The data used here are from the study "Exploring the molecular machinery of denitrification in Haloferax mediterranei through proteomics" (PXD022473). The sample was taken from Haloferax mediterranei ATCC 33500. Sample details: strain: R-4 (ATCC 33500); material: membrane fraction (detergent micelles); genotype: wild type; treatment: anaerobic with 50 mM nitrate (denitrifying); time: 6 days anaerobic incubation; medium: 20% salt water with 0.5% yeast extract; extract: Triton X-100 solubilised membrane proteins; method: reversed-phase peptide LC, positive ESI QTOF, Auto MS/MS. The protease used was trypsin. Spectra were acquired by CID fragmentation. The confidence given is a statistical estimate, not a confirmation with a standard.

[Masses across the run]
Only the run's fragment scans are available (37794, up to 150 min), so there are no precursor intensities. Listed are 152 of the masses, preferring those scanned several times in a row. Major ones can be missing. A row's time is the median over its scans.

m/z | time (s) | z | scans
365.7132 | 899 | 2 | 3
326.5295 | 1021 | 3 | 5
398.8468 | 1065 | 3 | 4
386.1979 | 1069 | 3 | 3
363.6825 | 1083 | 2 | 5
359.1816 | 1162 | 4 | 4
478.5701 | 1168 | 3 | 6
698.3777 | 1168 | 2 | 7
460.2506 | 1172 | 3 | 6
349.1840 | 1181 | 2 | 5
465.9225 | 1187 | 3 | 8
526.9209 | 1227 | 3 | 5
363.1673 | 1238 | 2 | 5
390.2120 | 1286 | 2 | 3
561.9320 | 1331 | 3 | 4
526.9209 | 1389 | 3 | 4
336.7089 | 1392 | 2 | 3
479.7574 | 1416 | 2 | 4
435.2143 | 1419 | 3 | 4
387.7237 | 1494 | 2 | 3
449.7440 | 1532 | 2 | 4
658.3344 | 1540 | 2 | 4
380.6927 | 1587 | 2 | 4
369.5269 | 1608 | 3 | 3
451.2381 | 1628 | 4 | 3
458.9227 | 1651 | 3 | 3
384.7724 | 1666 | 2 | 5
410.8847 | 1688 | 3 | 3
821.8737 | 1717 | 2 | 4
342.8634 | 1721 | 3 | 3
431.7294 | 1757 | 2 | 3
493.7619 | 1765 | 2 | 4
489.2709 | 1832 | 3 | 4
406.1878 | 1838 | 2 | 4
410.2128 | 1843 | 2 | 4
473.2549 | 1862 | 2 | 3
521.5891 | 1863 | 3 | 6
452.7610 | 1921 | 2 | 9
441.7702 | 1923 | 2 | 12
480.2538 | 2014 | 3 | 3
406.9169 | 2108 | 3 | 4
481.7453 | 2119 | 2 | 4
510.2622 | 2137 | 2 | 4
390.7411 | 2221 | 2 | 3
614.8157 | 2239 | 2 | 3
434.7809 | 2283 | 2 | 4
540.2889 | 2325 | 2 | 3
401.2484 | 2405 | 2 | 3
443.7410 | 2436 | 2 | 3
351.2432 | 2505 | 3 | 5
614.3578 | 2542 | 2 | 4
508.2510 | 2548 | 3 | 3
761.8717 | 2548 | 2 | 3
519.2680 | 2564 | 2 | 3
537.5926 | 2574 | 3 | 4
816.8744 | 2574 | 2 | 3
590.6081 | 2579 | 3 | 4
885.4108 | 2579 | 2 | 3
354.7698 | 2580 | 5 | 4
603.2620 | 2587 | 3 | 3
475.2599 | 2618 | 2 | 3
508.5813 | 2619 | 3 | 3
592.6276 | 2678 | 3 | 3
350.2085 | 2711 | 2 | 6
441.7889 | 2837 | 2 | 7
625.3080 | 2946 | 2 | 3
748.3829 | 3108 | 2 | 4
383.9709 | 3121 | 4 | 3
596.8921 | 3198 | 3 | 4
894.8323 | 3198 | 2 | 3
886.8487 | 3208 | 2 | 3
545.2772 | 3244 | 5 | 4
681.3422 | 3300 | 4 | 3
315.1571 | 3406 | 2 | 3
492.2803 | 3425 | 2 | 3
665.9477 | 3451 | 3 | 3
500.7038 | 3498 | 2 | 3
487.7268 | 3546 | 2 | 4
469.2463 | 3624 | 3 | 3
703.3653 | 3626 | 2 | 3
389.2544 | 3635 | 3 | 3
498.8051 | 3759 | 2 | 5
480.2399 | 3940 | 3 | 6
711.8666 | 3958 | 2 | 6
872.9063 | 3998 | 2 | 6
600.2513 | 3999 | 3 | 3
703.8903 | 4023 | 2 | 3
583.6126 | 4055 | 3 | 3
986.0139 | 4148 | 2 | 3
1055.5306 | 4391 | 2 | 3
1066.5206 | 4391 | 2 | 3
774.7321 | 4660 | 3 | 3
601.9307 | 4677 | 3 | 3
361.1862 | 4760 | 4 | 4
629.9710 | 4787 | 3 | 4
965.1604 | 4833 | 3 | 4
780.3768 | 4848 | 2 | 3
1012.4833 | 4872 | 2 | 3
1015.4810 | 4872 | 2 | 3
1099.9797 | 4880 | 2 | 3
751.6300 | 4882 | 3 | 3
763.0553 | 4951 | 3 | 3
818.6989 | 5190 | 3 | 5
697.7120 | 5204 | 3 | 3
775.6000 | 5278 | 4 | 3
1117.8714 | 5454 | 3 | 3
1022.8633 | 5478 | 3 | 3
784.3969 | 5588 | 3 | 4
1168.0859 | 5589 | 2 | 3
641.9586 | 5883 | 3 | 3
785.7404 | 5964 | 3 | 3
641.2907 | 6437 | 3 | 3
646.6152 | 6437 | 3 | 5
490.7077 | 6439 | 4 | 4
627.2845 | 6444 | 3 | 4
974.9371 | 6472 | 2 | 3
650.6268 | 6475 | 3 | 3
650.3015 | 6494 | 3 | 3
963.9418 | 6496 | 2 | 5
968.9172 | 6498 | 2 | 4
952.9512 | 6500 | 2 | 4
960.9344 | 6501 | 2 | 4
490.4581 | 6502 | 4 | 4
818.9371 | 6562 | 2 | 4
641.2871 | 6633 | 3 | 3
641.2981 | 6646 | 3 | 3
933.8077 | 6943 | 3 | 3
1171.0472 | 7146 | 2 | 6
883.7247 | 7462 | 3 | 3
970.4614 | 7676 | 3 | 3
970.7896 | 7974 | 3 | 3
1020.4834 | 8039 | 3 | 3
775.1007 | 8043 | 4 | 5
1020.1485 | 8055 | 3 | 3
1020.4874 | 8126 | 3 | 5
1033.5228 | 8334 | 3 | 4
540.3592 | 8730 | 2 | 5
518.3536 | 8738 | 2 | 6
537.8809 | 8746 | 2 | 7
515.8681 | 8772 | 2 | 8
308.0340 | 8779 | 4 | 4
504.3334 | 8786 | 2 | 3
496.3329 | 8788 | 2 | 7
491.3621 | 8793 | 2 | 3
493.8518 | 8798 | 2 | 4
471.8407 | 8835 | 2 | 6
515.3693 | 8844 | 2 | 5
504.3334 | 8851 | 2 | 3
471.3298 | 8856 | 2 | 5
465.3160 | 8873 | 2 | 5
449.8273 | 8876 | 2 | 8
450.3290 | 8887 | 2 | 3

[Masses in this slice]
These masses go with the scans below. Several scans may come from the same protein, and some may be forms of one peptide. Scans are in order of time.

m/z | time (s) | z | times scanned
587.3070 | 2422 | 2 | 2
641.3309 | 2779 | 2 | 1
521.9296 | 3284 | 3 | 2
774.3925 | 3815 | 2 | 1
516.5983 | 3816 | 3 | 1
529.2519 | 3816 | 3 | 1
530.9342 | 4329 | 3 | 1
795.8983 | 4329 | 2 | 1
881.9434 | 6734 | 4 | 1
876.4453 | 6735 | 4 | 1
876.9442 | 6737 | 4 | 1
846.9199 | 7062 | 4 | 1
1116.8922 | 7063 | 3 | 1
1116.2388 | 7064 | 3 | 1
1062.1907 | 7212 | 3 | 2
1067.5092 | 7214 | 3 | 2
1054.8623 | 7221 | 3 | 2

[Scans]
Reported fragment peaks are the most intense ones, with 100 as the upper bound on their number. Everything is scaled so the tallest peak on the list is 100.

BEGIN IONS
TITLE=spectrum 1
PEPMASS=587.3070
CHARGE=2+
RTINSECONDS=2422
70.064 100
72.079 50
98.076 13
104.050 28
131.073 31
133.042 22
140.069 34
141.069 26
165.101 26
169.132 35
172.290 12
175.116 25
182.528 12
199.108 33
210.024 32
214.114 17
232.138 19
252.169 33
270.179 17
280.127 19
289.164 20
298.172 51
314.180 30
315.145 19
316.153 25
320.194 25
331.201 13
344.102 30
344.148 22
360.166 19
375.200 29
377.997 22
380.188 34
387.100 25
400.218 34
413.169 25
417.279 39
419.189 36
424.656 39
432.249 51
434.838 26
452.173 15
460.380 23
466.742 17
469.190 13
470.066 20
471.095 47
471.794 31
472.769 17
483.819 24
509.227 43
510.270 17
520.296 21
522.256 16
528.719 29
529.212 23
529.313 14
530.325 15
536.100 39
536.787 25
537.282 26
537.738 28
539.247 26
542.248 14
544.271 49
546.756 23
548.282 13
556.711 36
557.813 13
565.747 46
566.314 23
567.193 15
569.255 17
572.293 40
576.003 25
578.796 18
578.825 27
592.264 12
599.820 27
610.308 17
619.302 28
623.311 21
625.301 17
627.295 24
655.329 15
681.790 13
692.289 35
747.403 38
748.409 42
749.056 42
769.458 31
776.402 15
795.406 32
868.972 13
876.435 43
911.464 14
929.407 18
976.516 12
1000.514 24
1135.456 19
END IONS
Peptide: TPVEDISTVGR - 0.99
From: DNA gyrase subunit A (gyrA, I3R527)
Peak labels: 70.064 is Imm-P, 298.172 is b3+, 432.249 is y4+, 72.079 is Imm-V, 876.435 is y8+, 747.403 is y7+, 199.108 is b2+, 314.180 is y3-NH3+, 536.787 is y10++, 175.116 is y1+, 232.138 is y2+, 578.796 is prec-NH3++, 270.179 is a3+, 655.329 is b6+, 542.248 is b5+

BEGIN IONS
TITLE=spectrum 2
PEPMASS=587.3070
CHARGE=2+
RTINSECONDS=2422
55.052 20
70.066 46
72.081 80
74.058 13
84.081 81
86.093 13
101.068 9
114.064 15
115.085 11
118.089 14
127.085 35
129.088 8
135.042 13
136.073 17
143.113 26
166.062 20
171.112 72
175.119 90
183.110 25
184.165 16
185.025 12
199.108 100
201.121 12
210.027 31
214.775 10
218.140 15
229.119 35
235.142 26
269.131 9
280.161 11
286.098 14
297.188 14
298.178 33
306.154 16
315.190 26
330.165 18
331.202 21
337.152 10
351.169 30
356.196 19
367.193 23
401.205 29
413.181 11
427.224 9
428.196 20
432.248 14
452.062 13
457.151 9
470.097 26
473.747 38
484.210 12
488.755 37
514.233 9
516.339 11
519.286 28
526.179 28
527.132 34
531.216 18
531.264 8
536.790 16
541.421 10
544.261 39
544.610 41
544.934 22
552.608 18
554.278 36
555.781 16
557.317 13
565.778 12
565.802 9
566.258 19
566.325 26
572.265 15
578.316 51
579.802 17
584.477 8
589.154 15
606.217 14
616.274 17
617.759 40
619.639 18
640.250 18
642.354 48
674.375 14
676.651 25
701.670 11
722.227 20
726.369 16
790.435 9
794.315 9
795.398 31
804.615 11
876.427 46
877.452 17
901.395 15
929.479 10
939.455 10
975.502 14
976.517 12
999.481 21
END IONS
The same precursor as scan 1 and at about the same time. Recurring here: that scan's b2+, b3+, y1+, y4+, y8+ and y10++.
Peptide: TPVEDISTVGR - 0.99
From: DNA gyrase subunit A (gyrA, I3R527)
Peak labels: 199.108 is b2+, 175.119 is y1+, 72.081 is Imm-V, 171.112 is a2+, 876.427 is y8+, 70.066 is Imm-P, 554.278 is internal PVEDI, 298.178 is b3+, 519.286 is y5+, 999.481 is b10+, 536.790 is y10++, 975.502 is y9+, 432.248 is y4+, 280.161 is b3-H2O+, 427.224 is b4+

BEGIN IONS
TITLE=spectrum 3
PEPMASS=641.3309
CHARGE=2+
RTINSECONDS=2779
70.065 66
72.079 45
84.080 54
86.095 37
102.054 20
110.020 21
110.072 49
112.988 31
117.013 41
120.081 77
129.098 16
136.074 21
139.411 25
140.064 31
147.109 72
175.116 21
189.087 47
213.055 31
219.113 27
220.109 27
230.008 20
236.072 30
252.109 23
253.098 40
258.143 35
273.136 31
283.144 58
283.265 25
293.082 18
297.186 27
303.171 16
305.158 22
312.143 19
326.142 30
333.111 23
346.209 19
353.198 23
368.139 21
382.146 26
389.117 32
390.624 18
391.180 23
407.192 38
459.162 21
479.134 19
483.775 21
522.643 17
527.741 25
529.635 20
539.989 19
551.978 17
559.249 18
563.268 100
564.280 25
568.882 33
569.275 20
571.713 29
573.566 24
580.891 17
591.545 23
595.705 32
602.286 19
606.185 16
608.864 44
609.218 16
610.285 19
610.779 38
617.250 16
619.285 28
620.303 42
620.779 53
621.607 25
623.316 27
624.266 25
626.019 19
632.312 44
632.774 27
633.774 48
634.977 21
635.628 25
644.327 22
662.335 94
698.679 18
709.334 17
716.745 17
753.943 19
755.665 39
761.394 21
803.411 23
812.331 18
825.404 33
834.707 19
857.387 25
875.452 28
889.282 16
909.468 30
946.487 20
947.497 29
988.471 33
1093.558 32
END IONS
Peptide: TSFVANTGEVTR - 0.80; alternatively TSFAVNTGEVTR - 0.05
These differ by one swap of neighbours.
From: DNA gyrase subunit A (gyrA, I3R527), if the peptide is right
Peak labels (first sequence): 662.335 is y6+, 120.081 is Imm-F, 189.087 is b2+, 72.079 is Imm-V, 632.312 is prec-H2O++, 620.303 is b6+, 988.471 is b10-H2O+, 1093.558 is y10+, 644.327 is y6-H2O+, 175.116 is y1+, 102.054 is Imm-E, 946.487 is y9+, 602.286 is b6-H2O+

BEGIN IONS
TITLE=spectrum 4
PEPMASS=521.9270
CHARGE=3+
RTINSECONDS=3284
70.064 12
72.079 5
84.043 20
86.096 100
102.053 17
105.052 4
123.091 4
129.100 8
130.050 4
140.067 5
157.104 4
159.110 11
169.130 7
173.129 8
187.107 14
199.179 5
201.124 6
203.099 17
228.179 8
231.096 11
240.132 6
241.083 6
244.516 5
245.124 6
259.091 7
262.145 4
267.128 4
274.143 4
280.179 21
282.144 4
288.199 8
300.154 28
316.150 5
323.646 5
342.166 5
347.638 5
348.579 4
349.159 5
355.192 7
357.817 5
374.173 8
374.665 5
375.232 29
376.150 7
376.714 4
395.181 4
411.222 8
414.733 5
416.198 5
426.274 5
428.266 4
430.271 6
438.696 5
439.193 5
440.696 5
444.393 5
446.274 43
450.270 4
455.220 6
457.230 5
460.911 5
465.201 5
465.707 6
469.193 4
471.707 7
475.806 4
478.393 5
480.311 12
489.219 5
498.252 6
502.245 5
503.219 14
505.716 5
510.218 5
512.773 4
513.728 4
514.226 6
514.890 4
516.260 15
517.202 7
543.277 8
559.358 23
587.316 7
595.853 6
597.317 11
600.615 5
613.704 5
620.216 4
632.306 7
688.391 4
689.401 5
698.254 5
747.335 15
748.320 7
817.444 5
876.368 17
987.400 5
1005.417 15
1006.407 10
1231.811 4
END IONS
Peptide: KQDM(+15.99)LDEEIASIR - 0.99
From: Prefoldin subunit alpha (pfdA, I3R0W2)
Peak labels: 86.096 is Imm-L/I, 446.274 is y4+, 375.232 is y3+, 559.358 is y5+, 280.179 is y5++, 84.043 is Imm-E-H2O, 102.053 is Imm-E, 876.368 is b7+, 747.335 is b6+, 516.260 is prec-NH3+++, 1005.417 is b8+, 503.219 is b8++, 288.199 is y2+, 374.173 is b6++, 632.306 is b5+, 240.132 is b2-NH3+, 987.400 is b8-H2O+, 817.444 is y7+, 438.696 is b7++, 688.391 is y6+, 428.266 is y4-H2O+

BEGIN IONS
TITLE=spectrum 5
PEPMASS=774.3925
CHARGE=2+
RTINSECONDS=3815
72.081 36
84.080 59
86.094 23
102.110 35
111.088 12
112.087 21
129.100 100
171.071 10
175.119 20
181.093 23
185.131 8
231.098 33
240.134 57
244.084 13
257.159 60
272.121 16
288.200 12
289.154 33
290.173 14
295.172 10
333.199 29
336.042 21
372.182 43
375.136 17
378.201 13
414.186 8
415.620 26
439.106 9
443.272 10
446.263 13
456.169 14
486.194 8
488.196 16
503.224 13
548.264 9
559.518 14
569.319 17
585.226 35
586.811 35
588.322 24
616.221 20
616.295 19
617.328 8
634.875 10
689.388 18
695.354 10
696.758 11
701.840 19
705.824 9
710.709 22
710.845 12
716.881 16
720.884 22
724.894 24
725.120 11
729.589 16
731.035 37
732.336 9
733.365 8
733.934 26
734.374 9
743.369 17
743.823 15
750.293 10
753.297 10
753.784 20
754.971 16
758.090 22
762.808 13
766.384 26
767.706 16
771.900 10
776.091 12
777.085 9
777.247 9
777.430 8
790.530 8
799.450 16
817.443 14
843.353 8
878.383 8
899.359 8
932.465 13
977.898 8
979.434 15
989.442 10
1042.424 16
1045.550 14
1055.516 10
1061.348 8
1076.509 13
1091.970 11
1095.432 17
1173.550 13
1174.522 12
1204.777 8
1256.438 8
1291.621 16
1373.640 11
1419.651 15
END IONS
Compared with scan 4, the neutral mass is about 15.99 Da lighter. Shared peaks include that scan's y2+ and y7+. Moved by the same mass: that scan's b8+ to 989.442.
Peptide: KQDMLDEEIASIR - 0.99
From: Prefoldin subunit alpha (pfdA, I3R0W2)
Peak labels: 257.159 is b2+, 84.080 is Imm-K-NH3, 240.134 is b2-NH3+, 372.182 is b3+, 86.094 is Imm-L/I, 112.087 is Imm-R-NH3, 175.119 is y1+, 701.840 is y12-NH3++, 1291.621 is y11+, 1419.651 is y12+, 1045.550 is y9+, 817.443 is y7+, 1173.550 is b10+, 503.224 is b4+, 932.465 is y8+, 288.200 is y2+, 1373.640 is b12+, 989.442 is b8+, 843.353 is b7-NH3+, 486.194 is b4-NH3+

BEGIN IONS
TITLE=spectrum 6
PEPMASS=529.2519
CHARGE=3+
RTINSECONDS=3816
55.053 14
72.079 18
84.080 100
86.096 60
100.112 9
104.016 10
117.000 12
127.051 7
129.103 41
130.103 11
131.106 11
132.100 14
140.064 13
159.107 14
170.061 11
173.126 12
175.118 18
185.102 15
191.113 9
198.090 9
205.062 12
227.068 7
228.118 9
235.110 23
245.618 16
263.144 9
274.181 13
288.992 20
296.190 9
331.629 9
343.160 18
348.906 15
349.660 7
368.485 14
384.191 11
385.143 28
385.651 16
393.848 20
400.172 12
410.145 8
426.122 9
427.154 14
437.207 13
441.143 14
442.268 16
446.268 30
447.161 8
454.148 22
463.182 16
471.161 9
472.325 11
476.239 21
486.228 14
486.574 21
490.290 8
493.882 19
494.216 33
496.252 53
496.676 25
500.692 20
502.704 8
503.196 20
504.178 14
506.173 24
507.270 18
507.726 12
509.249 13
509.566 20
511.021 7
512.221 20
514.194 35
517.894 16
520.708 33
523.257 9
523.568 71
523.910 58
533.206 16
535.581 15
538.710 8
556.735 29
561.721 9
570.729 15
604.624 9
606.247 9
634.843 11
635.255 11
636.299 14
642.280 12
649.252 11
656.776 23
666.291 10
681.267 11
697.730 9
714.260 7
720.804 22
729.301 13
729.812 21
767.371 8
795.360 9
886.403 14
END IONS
Peptide: no peptide assigned

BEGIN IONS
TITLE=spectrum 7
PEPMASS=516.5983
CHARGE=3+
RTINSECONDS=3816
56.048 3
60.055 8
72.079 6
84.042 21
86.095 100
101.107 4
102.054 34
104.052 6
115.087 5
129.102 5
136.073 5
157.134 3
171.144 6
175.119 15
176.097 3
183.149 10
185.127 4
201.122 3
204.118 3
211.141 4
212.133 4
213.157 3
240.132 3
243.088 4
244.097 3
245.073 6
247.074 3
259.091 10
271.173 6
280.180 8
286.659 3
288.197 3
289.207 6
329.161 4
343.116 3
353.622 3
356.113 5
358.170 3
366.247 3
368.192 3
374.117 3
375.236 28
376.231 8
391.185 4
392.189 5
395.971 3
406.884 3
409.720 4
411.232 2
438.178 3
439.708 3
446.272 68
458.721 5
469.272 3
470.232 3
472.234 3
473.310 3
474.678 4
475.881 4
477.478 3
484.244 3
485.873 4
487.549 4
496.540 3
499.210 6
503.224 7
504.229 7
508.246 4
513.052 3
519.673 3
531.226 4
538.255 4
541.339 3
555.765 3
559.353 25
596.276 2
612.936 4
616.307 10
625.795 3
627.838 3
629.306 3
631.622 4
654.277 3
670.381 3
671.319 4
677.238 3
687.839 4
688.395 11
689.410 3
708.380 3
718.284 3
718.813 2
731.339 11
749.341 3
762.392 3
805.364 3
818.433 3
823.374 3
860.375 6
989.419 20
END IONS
Same neutral mass as scan 5, at another charge and at about the same time. The peaks in common include scan 5's b4+, y1+ and y2+.
Peptide: KQDMLDEEIASIR - 0.99
From: Prefoldin subunit alpha (pfdA, I3R0W2)
Peak labels: 86.095 is Imm-L/I, 446.272 is y4+, 102.054 is Imm-E, 375.236 is y3+, 559.353 is y5+, 989.419 is b8+, 175.119 is y1+, 731.339 is b6+, 688.395 is y6+, 259.091 is internal EE, 616.307 is b5+, 280.180 is y5++, 503.224 is b4+, 860.375 is b7+, 245.073 is internal DE, 271.173 is y2-NH3+, 104.052 is Imm-M, 101.107 is a1+, 185.127 is internal IA, 247.074 is internal DM, 670.381 is y6-H2O+, 157.134 is internal IA-CO, 201.122 is internal SI, 240.132 is b2-NH3+, 374.117 is internal DEE, 541.339 is y5-H2O+, 288.197 is y2+

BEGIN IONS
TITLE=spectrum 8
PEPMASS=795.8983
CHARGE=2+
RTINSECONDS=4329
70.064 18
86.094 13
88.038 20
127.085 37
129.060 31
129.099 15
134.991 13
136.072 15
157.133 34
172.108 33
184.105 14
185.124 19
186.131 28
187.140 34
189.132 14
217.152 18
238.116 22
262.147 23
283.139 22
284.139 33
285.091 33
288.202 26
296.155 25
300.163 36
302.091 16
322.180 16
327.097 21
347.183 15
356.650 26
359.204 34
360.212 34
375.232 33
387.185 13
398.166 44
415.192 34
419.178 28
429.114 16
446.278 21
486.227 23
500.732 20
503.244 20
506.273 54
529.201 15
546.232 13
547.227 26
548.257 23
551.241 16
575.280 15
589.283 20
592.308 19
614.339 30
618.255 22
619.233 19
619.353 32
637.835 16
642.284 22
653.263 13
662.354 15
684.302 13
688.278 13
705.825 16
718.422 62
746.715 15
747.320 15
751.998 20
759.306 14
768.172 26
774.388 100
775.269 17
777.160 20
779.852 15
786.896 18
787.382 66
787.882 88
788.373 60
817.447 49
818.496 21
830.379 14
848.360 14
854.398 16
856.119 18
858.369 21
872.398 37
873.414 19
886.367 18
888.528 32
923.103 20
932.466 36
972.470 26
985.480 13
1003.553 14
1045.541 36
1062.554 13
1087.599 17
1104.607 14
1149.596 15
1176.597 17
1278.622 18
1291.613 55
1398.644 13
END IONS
Relative to scan 7, this peptide measures about 43.01 Da heavier. Recurring here: scan 7's y2+, y3+ and y4+. Moved by the same mass: scan 7's b4+ to 546.232.
Peptide: K(+43.01)QDMLDEEIASIR - 0.90
From: Prefoldin subunit alpha (pfdA, I3R0W2)
Peak labels: 787.882 is prec-NH3++ M+1, 787.382 is prec-NH3++, 1291.613 is y11+, 817.447 is y7+, 398.166 is b3-NH3+, 932.466 is y8+, 300.163 is b2+, 1045.541 is y9+, 415.192 is b3+, 375.232 is y3+, 288.202 is y2+, 283.139 is b2-NH3+, 642.284 is b5-NH3+, 446.278 is y4+, 88.038 is Imm-D, 886.367 is b7-NH3+, 786.896 is prec-H2O++, 1176.597 is y10+, 529.201 is b4-NH3+, 1398.644 is b12-H2O+, 546.232 is b4+, 86.094 is Imm-L/I

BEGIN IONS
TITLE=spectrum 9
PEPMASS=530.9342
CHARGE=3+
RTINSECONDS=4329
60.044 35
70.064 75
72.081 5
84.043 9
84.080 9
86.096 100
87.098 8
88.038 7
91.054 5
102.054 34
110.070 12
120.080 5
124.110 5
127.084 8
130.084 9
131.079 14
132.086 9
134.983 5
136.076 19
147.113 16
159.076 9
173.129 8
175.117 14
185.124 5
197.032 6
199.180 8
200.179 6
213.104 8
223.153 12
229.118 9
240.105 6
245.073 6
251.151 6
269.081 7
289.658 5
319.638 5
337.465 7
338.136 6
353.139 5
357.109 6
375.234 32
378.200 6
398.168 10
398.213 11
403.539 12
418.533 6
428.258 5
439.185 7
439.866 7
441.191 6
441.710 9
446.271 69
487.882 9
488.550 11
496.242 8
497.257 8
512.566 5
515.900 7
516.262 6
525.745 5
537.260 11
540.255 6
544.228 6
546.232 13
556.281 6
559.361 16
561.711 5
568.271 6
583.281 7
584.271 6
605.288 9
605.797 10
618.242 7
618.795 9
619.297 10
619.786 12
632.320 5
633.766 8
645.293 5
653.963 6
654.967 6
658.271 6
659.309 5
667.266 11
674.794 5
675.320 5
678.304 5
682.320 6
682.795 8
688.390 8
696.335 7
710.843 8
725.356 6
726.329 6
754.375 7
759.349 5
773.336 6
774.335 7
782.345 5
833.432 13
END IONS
The same neutral mass as scan 8, in a different charge state and at about the same time. The peaks in common include that scan's b4+, y3+ and y4+.
Peptide: K(+43.01)QDMLDEEIASIR - 0.85; alternatively none of these - 0.15
From: Prefoldin subunit alpha (pfdA, I3R0W2)
Peak labels: 86.096 is Imm-L/I, 446.271 is y4+, 60.044 is Imm-S, 102.054 is Imm-E, 375.234 is y3+, 559.361 is y5+, 175.117 is y1+, 546.232 is b4+, 398.168 is b3-NH3+, 84.043 is Imm-E-H2O, 87.098 is Imm-L/I M+1, 688.390 is y6+, 774.335 is b6+, 88.038 is Imm-D, 428.258 is y4-H2O+, 659.309 is b5+

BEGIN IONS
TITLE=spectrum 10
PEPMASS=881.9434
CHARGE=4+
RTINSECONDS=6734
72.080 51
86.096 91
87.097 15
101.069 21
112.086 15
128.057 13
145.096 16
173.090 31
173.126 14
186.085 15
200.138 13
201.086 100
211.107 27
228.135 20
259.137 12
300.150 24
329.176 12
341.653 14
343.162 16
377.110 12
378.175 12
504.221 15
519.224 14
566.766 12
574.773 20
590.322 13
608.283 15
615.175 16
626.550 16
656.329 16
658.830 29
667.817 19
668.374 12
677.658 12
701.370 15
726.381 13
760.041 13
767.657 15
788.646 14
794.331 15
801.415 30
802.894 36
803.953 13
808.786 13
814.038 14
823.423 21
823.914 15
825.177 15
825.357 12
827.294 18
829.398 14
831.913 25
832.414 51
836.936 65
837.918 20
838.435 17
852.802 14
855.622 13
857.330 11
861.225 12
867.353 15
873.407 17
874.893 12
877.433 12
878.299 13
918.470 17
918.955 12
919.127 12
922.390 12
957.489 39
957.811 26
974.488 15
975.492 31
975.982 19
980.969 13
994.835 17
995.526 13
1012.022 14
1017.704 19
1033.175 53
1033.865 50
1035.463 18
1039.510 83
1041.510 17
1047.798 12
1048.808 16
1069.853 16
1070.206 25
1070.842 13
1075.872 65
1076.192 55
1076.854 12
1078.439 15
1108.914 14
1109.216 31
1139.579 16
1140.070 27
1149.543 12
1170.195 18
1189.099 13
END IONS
Peptide: AEVQDIDEIIVSLGANYAAEQDQTTAIEALRR with a sodium ion in place of a proton (+21.982 Da) (unlocalised) - 0.40; alternatively none of these - 0.60
From: Prefoldin subunit alpha (pfdA, I3R0W2), if the peptide is right
Peak labels: 201.086 is b2+, 86.096 is Imm-L/I, 1039.510 is y19++, 836.936 is y15++, 1075.872 is y29+++, 1033.175 is y28+++, 72.080 is Imm-V, 173.090 is a2+, 975.492 is y17++, 801.415 is y14++, 300.150 is b3+, 1035.463 is b9+, 918.470 is y16++, 994.835 is y27+++, 343.162 is internal VQD, 1139.579 is y21++, 656.329 is b6+, 701.370 is y12++, 112.086 is Imm-R-NH3, 1108.914 is y30+++, 760.041 is y21+++, 1189.099 is y22++, 877.433 is prec-H2O++++, 922.390 is b8+

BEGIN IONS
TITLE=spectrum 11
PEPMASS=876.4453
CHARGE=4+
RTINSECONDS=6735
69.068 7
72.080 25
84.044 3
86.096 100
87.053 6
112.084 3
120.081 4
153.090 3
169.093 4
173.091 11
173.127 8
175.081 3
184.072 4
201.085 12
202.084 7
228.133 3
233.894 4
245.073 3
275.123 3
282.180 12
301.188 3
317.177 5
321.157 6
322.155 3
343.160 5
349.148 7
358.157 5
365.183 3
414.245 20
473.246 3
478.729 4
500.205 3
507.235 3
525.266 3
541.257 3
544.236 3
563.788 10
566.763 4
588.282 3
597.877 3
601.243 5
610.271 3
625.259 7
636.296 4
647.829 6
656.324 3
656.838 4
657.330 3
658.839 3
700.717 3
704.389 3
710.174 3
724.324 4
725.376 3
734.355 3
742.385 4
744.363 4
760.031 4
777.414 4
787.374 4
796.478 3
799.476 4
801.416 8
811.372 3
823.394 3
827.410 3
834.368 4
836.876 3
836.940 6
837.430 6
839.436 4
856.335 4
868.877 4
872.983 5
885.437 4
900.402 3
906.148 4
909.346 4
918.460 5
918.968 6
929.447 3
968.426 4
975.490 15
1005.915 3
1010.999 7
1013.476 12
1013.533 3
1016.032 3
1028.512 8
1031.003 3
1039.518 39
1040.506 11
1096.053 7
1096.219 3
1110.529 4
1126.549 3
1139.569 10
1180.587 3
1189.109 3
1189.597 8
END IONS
Peptide: AEVQDIDEIIVSLGANYAAEQDQTTAIEALRR - 0.90
From: Prefoldin subunit alpha (pfdA, I3R0W2)
Peak labels: 86.096 is Imm-L/I, 1039.518 is y19++, 72.080 is Imm-V, 975.490 is y17++, 201.085 is b2+, 1013.476 is b9+, 173.091 is a2+, 1139.569 is y21++, 801.416 is y14++, 1010.999 is y18++, 1096.053 is y20++, 349.148 is internal ANY, 918.968 is y16++ M+1, 836.940 is y15++, 918.460 is y16++, 343.160 is internal VQD, 1126.549 is b10+, 900.402 is b8+, 1180.587 is y22-NH3++, 1031.003 is y19-NH3++, 228.133 is internal VQ, 656.324 is b6+, 84.044 is Imm-E-H2O, 1189.109 is y22++

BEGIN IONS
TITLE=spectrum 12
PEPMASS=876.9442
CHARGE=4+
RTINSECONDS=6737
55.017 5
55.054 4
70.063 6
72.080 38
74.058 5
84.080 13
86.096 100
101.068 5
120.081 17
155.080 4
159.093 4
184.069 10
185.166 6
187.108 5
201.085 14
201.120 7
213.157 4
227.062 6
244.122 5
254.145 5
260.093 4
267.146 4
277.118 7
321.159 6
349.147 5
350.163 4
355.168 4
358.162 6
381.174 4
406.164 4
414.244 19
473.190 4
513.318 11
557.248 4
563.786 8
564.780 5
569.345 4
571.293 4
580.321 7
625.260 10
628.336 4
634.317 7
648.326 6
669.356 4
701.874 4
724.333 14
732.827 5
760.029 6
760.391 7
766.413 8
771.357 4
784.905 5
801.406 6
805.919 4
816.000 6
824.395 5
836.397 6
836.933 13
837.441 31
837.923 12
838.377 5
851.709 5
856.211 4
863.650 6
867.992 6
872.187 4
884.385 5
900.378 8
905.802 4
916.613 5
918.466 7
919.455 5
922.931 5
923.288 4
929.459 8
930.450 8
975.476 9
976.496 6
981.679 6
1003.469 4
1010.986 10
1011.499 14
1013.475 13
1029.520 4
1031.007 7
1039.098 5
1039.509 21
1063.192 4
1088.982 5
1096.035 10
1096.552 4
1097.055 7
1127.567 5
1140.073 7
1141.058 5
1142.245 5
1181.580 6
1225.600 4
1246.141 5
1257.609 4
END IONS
Peptide: AEVQDIDEIIVSLGANYAAEQDQTTAIEALRR at M+2 - 0.80; alternatively AEVQDIDEIIVSLGAN(+0.98)YAAEQDQTTAIEALRR at M+1 - 0.10
Either deamidation, or the instrument picked a heavier isotope.
From: Prefoldin subunit alpha (pfdA, I3R0W2)
Peak labels (first sequence): 86.096 is Imm-L/I, 72.080 is Imm-V, 837.441 is y15++ M+1, 1039.509 is y19++, 201.085 is b2+, 1013.475 is b9+, 836.933 is y15++, 1010.986 is y18++, 1096.035 is y20++, 975.476 is y17++, 900.378 is b8+, 918.466 is y16++, 1031.007 is y19-NH3++, 801.406 is y14++, 349.147 is internal ANY, 101.068 is Imm-Q, 771.357 is b7+, 1225.600 is b11+, 628.336 is y11-H2O++, 872.187 is prec-NH3++++

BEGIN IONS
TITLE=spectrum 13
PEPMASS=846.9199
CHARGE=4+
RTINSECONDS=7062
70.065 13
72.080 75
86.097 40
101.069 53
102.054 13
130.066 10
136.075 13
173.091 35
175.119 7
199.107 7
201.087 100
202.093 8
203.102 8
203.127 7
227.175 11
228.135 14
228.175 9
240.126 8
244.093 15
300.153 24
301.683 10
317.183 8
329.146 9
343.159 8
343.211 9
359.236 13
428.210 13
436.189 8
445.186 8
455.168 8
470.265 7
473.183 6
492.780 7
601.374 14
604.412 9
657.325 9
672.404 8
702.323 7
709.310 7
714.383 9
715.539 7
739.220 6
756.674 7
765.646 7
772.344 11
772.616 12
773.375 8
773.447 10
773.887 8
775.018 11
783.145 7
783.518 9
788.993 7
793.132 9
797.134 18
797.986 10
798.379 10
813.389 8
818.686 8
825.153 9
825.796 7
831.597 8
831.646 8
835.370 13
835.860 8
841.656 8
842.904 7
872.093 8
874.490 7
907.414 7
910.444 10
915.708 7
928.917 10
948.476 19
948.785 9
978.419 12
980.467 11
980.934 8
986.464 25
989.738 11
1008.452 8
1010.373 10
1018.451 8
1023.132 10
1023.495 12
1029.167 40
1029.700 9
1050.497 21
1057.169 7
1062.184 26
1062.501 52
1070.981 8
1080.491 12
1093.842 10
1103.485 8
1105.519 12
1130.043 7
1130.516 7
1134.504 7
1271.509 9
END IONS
Peptide: AEVQDIDEIIVSLGANYAAEQDQTTAIEALR plus a potassium ion in place of a proton (+37.956 Da), site not determined - 0.40; alternatively none of these - 0.60
From: Prefoldin subunit alpha (pfdA, I3R0W2), if the peptide is right
Peak labels: 201.087 is b2+, 72.080 is Imm-V, 101.069 is Imm-Q, 86.097 is Imm-L/I, 173.091 is a2+, 300.153 is b3+, 601.374 is y5+, 102.054 is Imm-E, 359.236 is y3+, 428.210 is b4+, 136.075 is Imm-Y, 1080.491 is y20++, 773.447 is y7+, 672.404 is y6+, 343.159 is internal VQD, 874.490 is y8+, 492.780 is y9-H2O++, 907.414 is y16-H2O++, 470.265 is y4-H2O+, 1130.043 is y21++, 175.119 is y1+, 473.183 is internal DIDE

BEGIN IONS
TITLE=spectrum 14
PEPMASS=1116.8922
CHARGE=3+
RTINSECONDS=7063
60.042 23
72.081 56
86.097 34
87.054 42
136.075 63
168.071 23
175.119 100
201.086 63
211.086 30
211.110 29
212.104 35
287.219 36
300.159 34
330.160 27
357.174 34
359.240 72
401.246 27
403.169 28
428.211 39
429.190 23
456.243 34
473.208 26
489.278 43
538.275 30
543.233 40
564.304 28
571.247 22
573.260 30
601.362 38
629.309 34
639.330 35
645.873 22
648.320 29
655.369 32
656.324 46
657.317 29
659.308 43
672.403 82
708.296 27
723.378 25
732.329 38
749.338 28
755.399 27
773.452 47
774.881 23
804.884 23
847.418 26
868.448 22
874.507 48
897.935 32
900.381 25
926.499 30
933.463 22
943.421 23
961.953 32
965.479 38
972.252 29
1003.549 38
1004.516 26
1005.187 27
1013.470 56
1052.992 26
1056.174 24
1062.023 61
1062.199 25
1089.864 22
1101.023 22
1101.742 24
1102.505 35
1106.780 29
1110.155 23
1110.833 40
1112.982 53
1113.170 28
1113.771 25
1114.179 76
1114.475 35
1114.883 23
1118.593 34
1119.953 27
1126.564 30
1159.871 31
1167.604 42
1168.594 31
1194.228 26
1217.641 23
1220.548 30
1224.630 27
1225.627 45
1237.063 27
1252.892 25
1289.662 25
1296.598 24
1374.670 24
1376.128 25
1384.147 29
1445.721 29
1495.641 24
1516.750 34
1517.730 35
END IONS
Peptide: AEVQDIDEIIVSLGAN(+0.98)YAAEQDQTTAIEALR at M+1 - 0.80; alternatively AEVQDIDEIIVSLGANYAAEQDQTTAIEALR at M+2 - 0.05; alternatively AEVQDIDEIIVSLGANYAAEQDQ(+0.98)TTAIEALR at M+1 - 0.05
Either deamidation, or the instrument picked a heavier isotope.
From: Prefoldin subunit alpha (pfdA, I3R0W2)
Peak labels (first sequence): 175.119 is y1+, 672.403 is y6+, 359.240 is y3+, 136.075 is Imm-Y, 201.086 is b2+, 1062.023 is y20++, 1013.470 is b9+, 72.081 is Imm-V, 874.507 is y8+, 773.452 is y7+, 656.324 is b6+, 1225.627 is b11+, 543.233 is b5+, 428.211 is b4+, 601.362 is y5+, 86.097 is Imm-L/I, 357.174 is internal EVQ, 300.159 is b3+, 1516.750 is y14+, 456.243 is internal VQDI, 655.369 is y6-NH3+, 897.935 is y16++, 961.953 is y18++, 1126.564 is b10+, 1445.721 is y13+, 1224.630 is y23++, 1052.992 is y20-H2O++, 900.381 is b8+, 723.378 is y13++, 1374.670 is y12+, 933.463 is y17++

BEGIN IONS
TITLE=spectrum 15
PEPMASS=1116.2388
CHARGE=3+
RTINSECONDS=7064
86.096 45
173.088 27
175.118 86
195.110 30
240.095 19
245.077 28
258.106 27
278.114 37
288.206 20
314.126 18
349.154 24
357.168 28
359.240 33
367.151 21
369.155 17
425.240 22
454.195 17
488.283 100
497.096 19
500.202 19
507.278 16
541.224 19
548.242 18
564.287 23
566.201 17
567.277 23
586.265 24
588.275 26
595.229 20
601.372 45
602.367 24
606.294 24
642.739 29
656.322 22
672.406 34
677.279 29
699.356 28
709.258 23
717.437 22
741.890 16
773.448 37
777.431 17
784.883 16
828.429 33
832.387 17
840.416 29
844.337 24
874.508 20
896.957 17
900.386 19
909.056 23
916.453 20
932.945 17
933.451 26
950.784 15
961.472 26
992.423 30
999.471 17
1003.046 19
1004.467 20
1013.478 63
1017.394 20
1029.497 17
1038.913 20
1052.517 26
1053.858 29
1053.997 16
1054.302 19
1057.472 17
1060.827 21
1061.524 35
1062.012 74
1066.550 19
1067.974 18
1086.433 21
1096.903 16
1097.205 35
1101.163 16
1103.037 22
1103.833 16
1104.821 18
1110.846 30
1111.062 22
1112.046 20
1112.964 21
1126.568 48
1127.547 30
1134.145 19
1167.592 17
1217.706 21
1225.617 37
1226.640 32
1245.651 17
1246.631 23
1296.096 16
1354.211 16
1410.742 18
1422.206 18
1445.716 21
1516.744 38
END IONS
Against scan 11, the neutral mass is about 156.06 Da lighter. Shared peaks include scan 11's b6+, b8+, b9+ and b10+. Moved by the same mass, divided by the ion's charge: that scan's y16++ to 840.416 (y15++ here), y19++ to 961.472 (y18++ here), y21++ to 1061.524 (y20++ here), y22++ to 1111.062 (y21++ here).
Peptide: AEVQDIDEIIVSLGANYAAEQDQTTAIEALR - 0.90
From: Prefoldin subunit alpha (pfdA, I3R0W2)
Peak labels: 488.283 is y4+, 175.118 is y1+, 1013.478 is b9+, 1126.568 is b10+, 601.372 is y5+, 86.096 is Imm-L/I, 1516.744 is y14+, 1225.617 is b11+, 773.448 is y7+, 1061.524 is y20++, 672.406 is y6+, 359.240 is y3+, 840.416 is y15++, 933.451 is y17++ M+1, 961.472 is y18++, 1052.517 is y20-H2O++, 1111.062 is y21++, 656.322 is b6+, 1445.716 is y13+, 288.206 is y2+, 874.508 is y8+, 900.386 is b8+, 1245.651 is y11+, 1167.592 is y22++, 932.945 is y17++

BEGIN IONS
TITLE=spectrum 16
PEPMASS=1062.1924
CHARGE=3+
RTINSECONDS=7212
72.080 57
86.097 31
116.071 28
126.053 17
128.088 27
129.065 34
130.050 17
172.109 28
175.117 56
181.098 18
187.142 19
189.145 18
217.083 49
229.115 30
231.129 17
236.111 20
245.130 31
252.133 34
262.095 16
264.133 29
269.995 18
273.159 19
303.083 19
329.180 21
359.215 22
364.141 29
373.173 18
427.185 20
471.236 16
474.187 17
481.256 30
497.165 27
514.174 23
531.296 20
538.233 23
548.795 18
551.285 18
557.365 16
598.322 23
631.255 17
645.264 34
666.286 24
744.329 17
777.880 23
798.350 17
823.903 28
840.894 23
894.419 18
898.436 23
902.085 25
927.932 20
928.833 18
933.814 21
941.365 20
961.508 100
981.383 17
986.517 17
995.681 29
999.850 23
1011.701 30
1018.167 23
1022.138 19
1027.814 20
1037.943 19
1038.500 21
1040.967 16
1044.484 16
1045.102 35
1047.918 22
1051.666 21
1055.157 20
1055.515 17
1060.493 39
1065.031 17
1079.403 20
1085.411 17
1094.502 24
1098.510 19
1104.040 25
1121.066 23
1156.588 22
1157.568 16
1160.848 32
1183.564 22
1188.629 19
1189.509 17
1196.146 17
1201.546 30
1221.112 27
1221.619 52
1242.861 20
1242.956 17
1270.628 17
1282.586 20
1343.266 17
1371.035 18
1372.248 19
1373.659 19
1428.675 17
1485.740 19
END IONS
Peptide: SEIDEAVEAIETLETGSTVQVPLGGDAYLR, carrying a sodium ion in place of a proton (+21.982 Da) at an undetermined site - 0.40; alternatively none of these - 0.60
From: Prefoldin subunit alpha (pfdA, I3R0W2), if the peptide is right
Peak labels: 961.508 is y9+, 72.080 is Imm-V, 175.117 is y1+, 1221.619 is y23++ M+1, 217.083 is b2+, 645.264 is b6+, 86.097 is Imm-L/I, 481.256 is y9++, 1221.112 is y23++, 1121.066 is y21++, 1156.588 is y22++, 329.180 is internal TVQ, 427.185 is b4-H2O+, 1188.629 is y11+, 1055.515 is y20-H2O++, 744.329 is b7+, 1270.628 is y24++

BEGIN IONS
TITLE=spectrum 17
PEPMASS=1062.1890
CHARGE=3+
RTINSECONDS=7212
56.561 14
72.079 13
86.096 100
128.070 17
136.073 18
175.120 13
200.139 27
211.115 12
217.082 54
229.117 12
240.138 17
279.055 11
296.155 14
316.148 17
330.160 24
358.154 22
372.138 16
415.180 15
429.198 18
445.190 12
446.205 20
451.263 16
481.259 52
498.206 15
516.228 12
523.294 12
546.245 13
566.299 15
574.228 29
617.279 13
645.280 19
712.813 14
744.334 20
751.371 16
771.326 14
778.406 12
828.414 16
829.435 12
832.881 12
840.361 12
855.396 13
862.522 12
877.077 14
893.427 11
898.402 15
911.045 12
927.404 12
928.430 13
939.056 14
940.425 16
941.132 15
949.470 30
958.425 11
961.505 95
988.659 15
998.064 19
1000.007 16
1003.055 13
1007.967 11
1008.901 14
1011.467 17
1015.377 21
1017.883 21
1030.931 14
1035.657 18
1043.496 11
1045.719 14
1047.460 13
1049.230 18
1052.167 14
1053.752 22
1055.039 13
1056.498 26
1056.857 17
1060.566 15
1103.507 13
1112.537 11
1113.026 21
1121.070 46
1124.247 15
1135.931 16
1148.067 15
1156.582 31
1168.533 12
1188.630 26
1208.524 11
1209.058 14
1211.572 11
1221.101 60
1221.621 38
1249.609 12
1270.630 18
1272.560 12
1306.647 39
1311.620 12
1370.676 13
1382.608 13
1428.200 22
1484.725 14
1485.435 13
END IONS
Peptide: SEIDEAVEAIETLETGSTVQVPLGGDAYLR plus a sodium ion in place of a proton (+21.982 Da), site not determined - 0.90
From: Prefoldin subunit alpha (pfdA, I3R0W2)
Peak labels: 86.096 is Imm-L/I, 961.505 is y9+, 1221.101 is y23++, 217.082 is b2+, 481.259 is y9++, 1121.070 is y21++, 1156.582 is y22++, 949.470 is y18++, 574.228 is b5+, 1188.630 is y11+, 1056.498 is prec-NH3+++, 330.160 is b3+, 1428.200 is y27++, 744.334 is b7+, 645.280 is b6+, 136.073 is Imm-Y, 1270.630 is y24++, 429.198 is internal IDEA, 1000.007 is y19++, 451.263 is y3+, 751.371 is y7+, 1060.566 is y10+, 1148.067 is y22-NH3++, 415.180 is internal DEAV, 1484.725 is y28++, 175.120 is y1+, 1370.676 is y26++, 72.079 is Imm-V, 445.190 is b4+, 1168.533 is b11-H2O+, 229.117 is internal ID, 1112.537 is y21-NH3++

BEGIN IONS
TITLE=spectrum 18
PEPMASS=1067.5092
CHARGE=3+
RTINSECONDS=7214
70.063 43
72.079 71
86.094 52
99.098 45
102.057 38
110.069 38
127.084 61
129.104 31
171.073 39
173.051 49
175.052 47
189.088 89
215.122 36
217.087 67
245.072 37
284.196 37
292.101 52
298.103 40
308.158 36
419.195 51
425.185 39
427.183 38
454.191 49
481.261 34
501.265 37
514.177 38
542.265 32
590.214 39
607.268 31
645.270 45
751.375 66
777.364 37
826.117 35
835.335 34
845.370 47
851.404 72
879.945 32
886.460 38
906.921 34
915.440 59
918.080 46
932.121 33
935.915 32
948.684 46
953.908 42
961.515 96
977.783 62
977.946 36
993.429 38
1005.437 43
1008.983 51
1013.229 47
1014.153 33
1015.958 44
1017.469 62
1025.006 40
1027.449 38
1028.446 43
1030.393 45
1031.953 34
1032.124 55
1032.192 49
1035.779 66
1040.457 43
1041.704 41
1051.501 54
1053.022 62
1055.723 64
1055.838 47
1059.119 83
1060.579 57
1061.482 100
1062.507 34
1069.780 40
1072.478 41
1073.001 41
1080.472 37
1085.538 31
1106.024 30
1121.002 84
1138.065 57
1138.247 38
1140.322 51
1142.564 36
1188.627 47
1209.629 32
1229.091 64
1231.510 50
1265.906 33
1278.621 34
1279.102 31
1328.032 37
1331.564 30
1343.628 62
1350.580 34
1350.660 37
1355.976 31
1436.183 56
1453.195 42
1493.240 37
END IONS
Peptide: SEIDEAVEAIETLETGSTVQVPLGGDAYLR and a calcium ion in place of two protons (+37.947 Da), position not fixed by the fragments - 0.40; alternatively none of these - 0.60
From: Prefoldin subunit alpha (pfdA, I3R0W2), if the peptide is right
Peak labels: 961.515 is y9+, 189.088 is a2+, 72.079 is Imm-V, 751.375 is y7+, 1229.091 is y23++, 1060.579 is y10+, 1436.183 is y27++, 86.094 is Imm-L/I, 1188.627 is y11+, 645.270 is b6+, 70.063 is Imm-P, 427.183 is b4-H2O+, 481.261 is y9++, 1278.621 is y24++

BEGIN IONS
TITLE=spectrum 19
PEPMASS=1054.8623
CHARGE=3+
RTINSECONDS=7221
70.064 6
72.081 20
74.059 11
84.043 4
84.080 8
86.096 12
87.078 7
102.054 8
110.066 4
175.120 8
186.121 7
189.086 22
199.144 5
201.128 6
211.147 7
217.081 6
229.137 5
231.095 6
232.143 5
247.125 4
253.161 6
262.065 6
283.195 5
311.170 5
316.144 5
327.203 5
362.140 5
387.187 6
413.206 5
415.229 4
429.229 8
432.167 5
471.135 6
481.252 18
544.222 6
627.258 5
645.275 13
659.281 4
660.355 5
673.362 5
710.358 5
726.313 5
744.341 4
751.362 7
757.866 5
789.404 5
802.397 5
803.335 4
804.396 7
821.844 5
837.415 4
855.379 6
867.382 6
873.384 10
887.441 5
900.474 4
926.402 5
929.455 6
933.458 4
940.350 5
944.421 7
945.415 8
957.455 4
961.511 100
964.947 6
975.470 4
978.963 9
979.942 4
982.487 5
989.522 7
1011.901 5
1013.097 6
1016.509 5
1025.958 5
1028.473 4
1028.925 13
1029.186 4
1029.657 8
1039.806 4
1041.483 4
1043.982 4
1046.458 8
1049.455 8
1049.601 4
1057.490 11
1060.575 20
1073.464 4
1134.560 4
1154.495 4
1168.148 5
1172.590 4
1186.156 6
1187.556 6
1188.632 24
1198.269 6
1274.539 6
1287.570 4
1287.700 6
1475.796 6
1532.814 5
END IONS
Compared with scan 17, this peptide measures about 21.98 Da lighter. The peaks in common include that scan's b6+, b7+, y1+, y7+, y9+, y9++, y10+ and y11+.
Peptide: SEIDEAVEAIETLETGSTVQVPLGGDAYLR - 0.99
From: Prefoldin subunit alpha (pfdA, I3R0W2)
Peak labels: 961.511 is y9+, 1188.632 is y11+, 189.086 is a2+, 1060.575 is y10+, 72.081 is Imm-V, 481.252 is y9++, 645.275 is b6+, 86.096 is Imm-L/I, 1057.490 is b10+, 74.059 is Imm-T, 873.384 is b8+, 175.120 is y1+, 102.054 is Imm-E, 944.421 is b9+, 751.362 is y7+, 1475.796 is y14+, 217.081 is b2+, 70.064 is Imm-P, 855.379 is b8-H2O+, 1287.700 is y12+, 1532.814 is y15+, 926.402 is b9-H2O+, 327.203 is internal VQV, 627.258 is b6-H2O+, 744.341 is b7+, 84.043 is Imm-E-H2O, 1287.570 is b12+

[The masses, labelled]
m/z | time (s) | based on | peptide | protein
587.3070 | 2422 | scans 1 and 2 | TPVEDISTVGR | gyrA
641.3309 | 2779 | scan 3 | TSFVANTGEVTR (uncertain) | gyrA, if the peptide is right
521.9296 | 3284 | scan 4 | KQDM(+15.99)LDEEIASIR | pfdA
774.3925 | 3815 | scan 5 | KQDMLDEEIASIR | pfdA
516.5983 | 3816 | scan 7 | KQDMLDEEIASIR | pfdA
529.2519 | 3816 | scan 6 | unlabelled | -
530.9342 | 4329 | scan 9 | K(+43.01)QDMLDEEIASIR | pfdA
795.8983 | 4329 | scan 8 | K(+43.01)QDMLDEEIASIR | pfdA
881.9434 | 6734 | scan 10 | AEVQDIDEIIVSLGANYAAEQDQTTAIEALRR with a sodium ion in place of a proton (+21.982 Da) (unlocalised) (only a guess) | pfdA, if the peptide is right
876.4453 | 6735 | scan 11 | AEVQDIDEIIVSLGANYAAEQDQTTAIEALRR | pfdA
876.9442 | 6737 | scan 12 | AEVQDIDEIIVSLGANYAAEQDQTTAIEALRR at M+2 (uncertain) | pfdA
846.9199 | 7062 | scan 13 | AEVQDIDEIIVSLGANYAAEQDQTTAIEALR and a potassium ion in place of a proton (+37.956 Da), position not fixed by the fragments (only a guess) | pfdA, if the peptide is right
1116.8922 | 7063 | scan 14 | AEVQDIDEIIVSLGAN(+0.98)YAAEQDQTTAIEALR at M+1 (uncertain) | pfdA
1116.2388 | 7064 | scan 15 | AEVQDIDEIIVSLGANYAAEQDQTTAIEALR | pfdA
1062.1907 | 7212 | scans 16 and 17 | SEIDEAVEAIETLETGSTVQVPLGGDAYLR with a sodium ion in place of a proton (+21.982 Da); the site is not settled | pfdA
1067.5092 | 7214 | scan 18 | SEIDEAVEAIETLETGSTVQVPLGGDAYLR, carrying a calcium ion in place of two protons (+37.947 Da) at an undetermined site (only a guess) | pfdA, if the peptide is right
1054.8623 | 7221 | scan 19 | SEIDEAVEAIETLETGSTVQVPLGGDAYLR | pfdA

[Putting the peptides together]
- Scans 4, 5, 7, 8, 9, 11, 12, 14, 15, 17 and 19: 4 peptides of Prefoldin subunit alpha (pfdA, I3R0W2). These scans cover residues 38-112 of its 157 residues. Scans 10, 13, 16 and 18 may belong here too.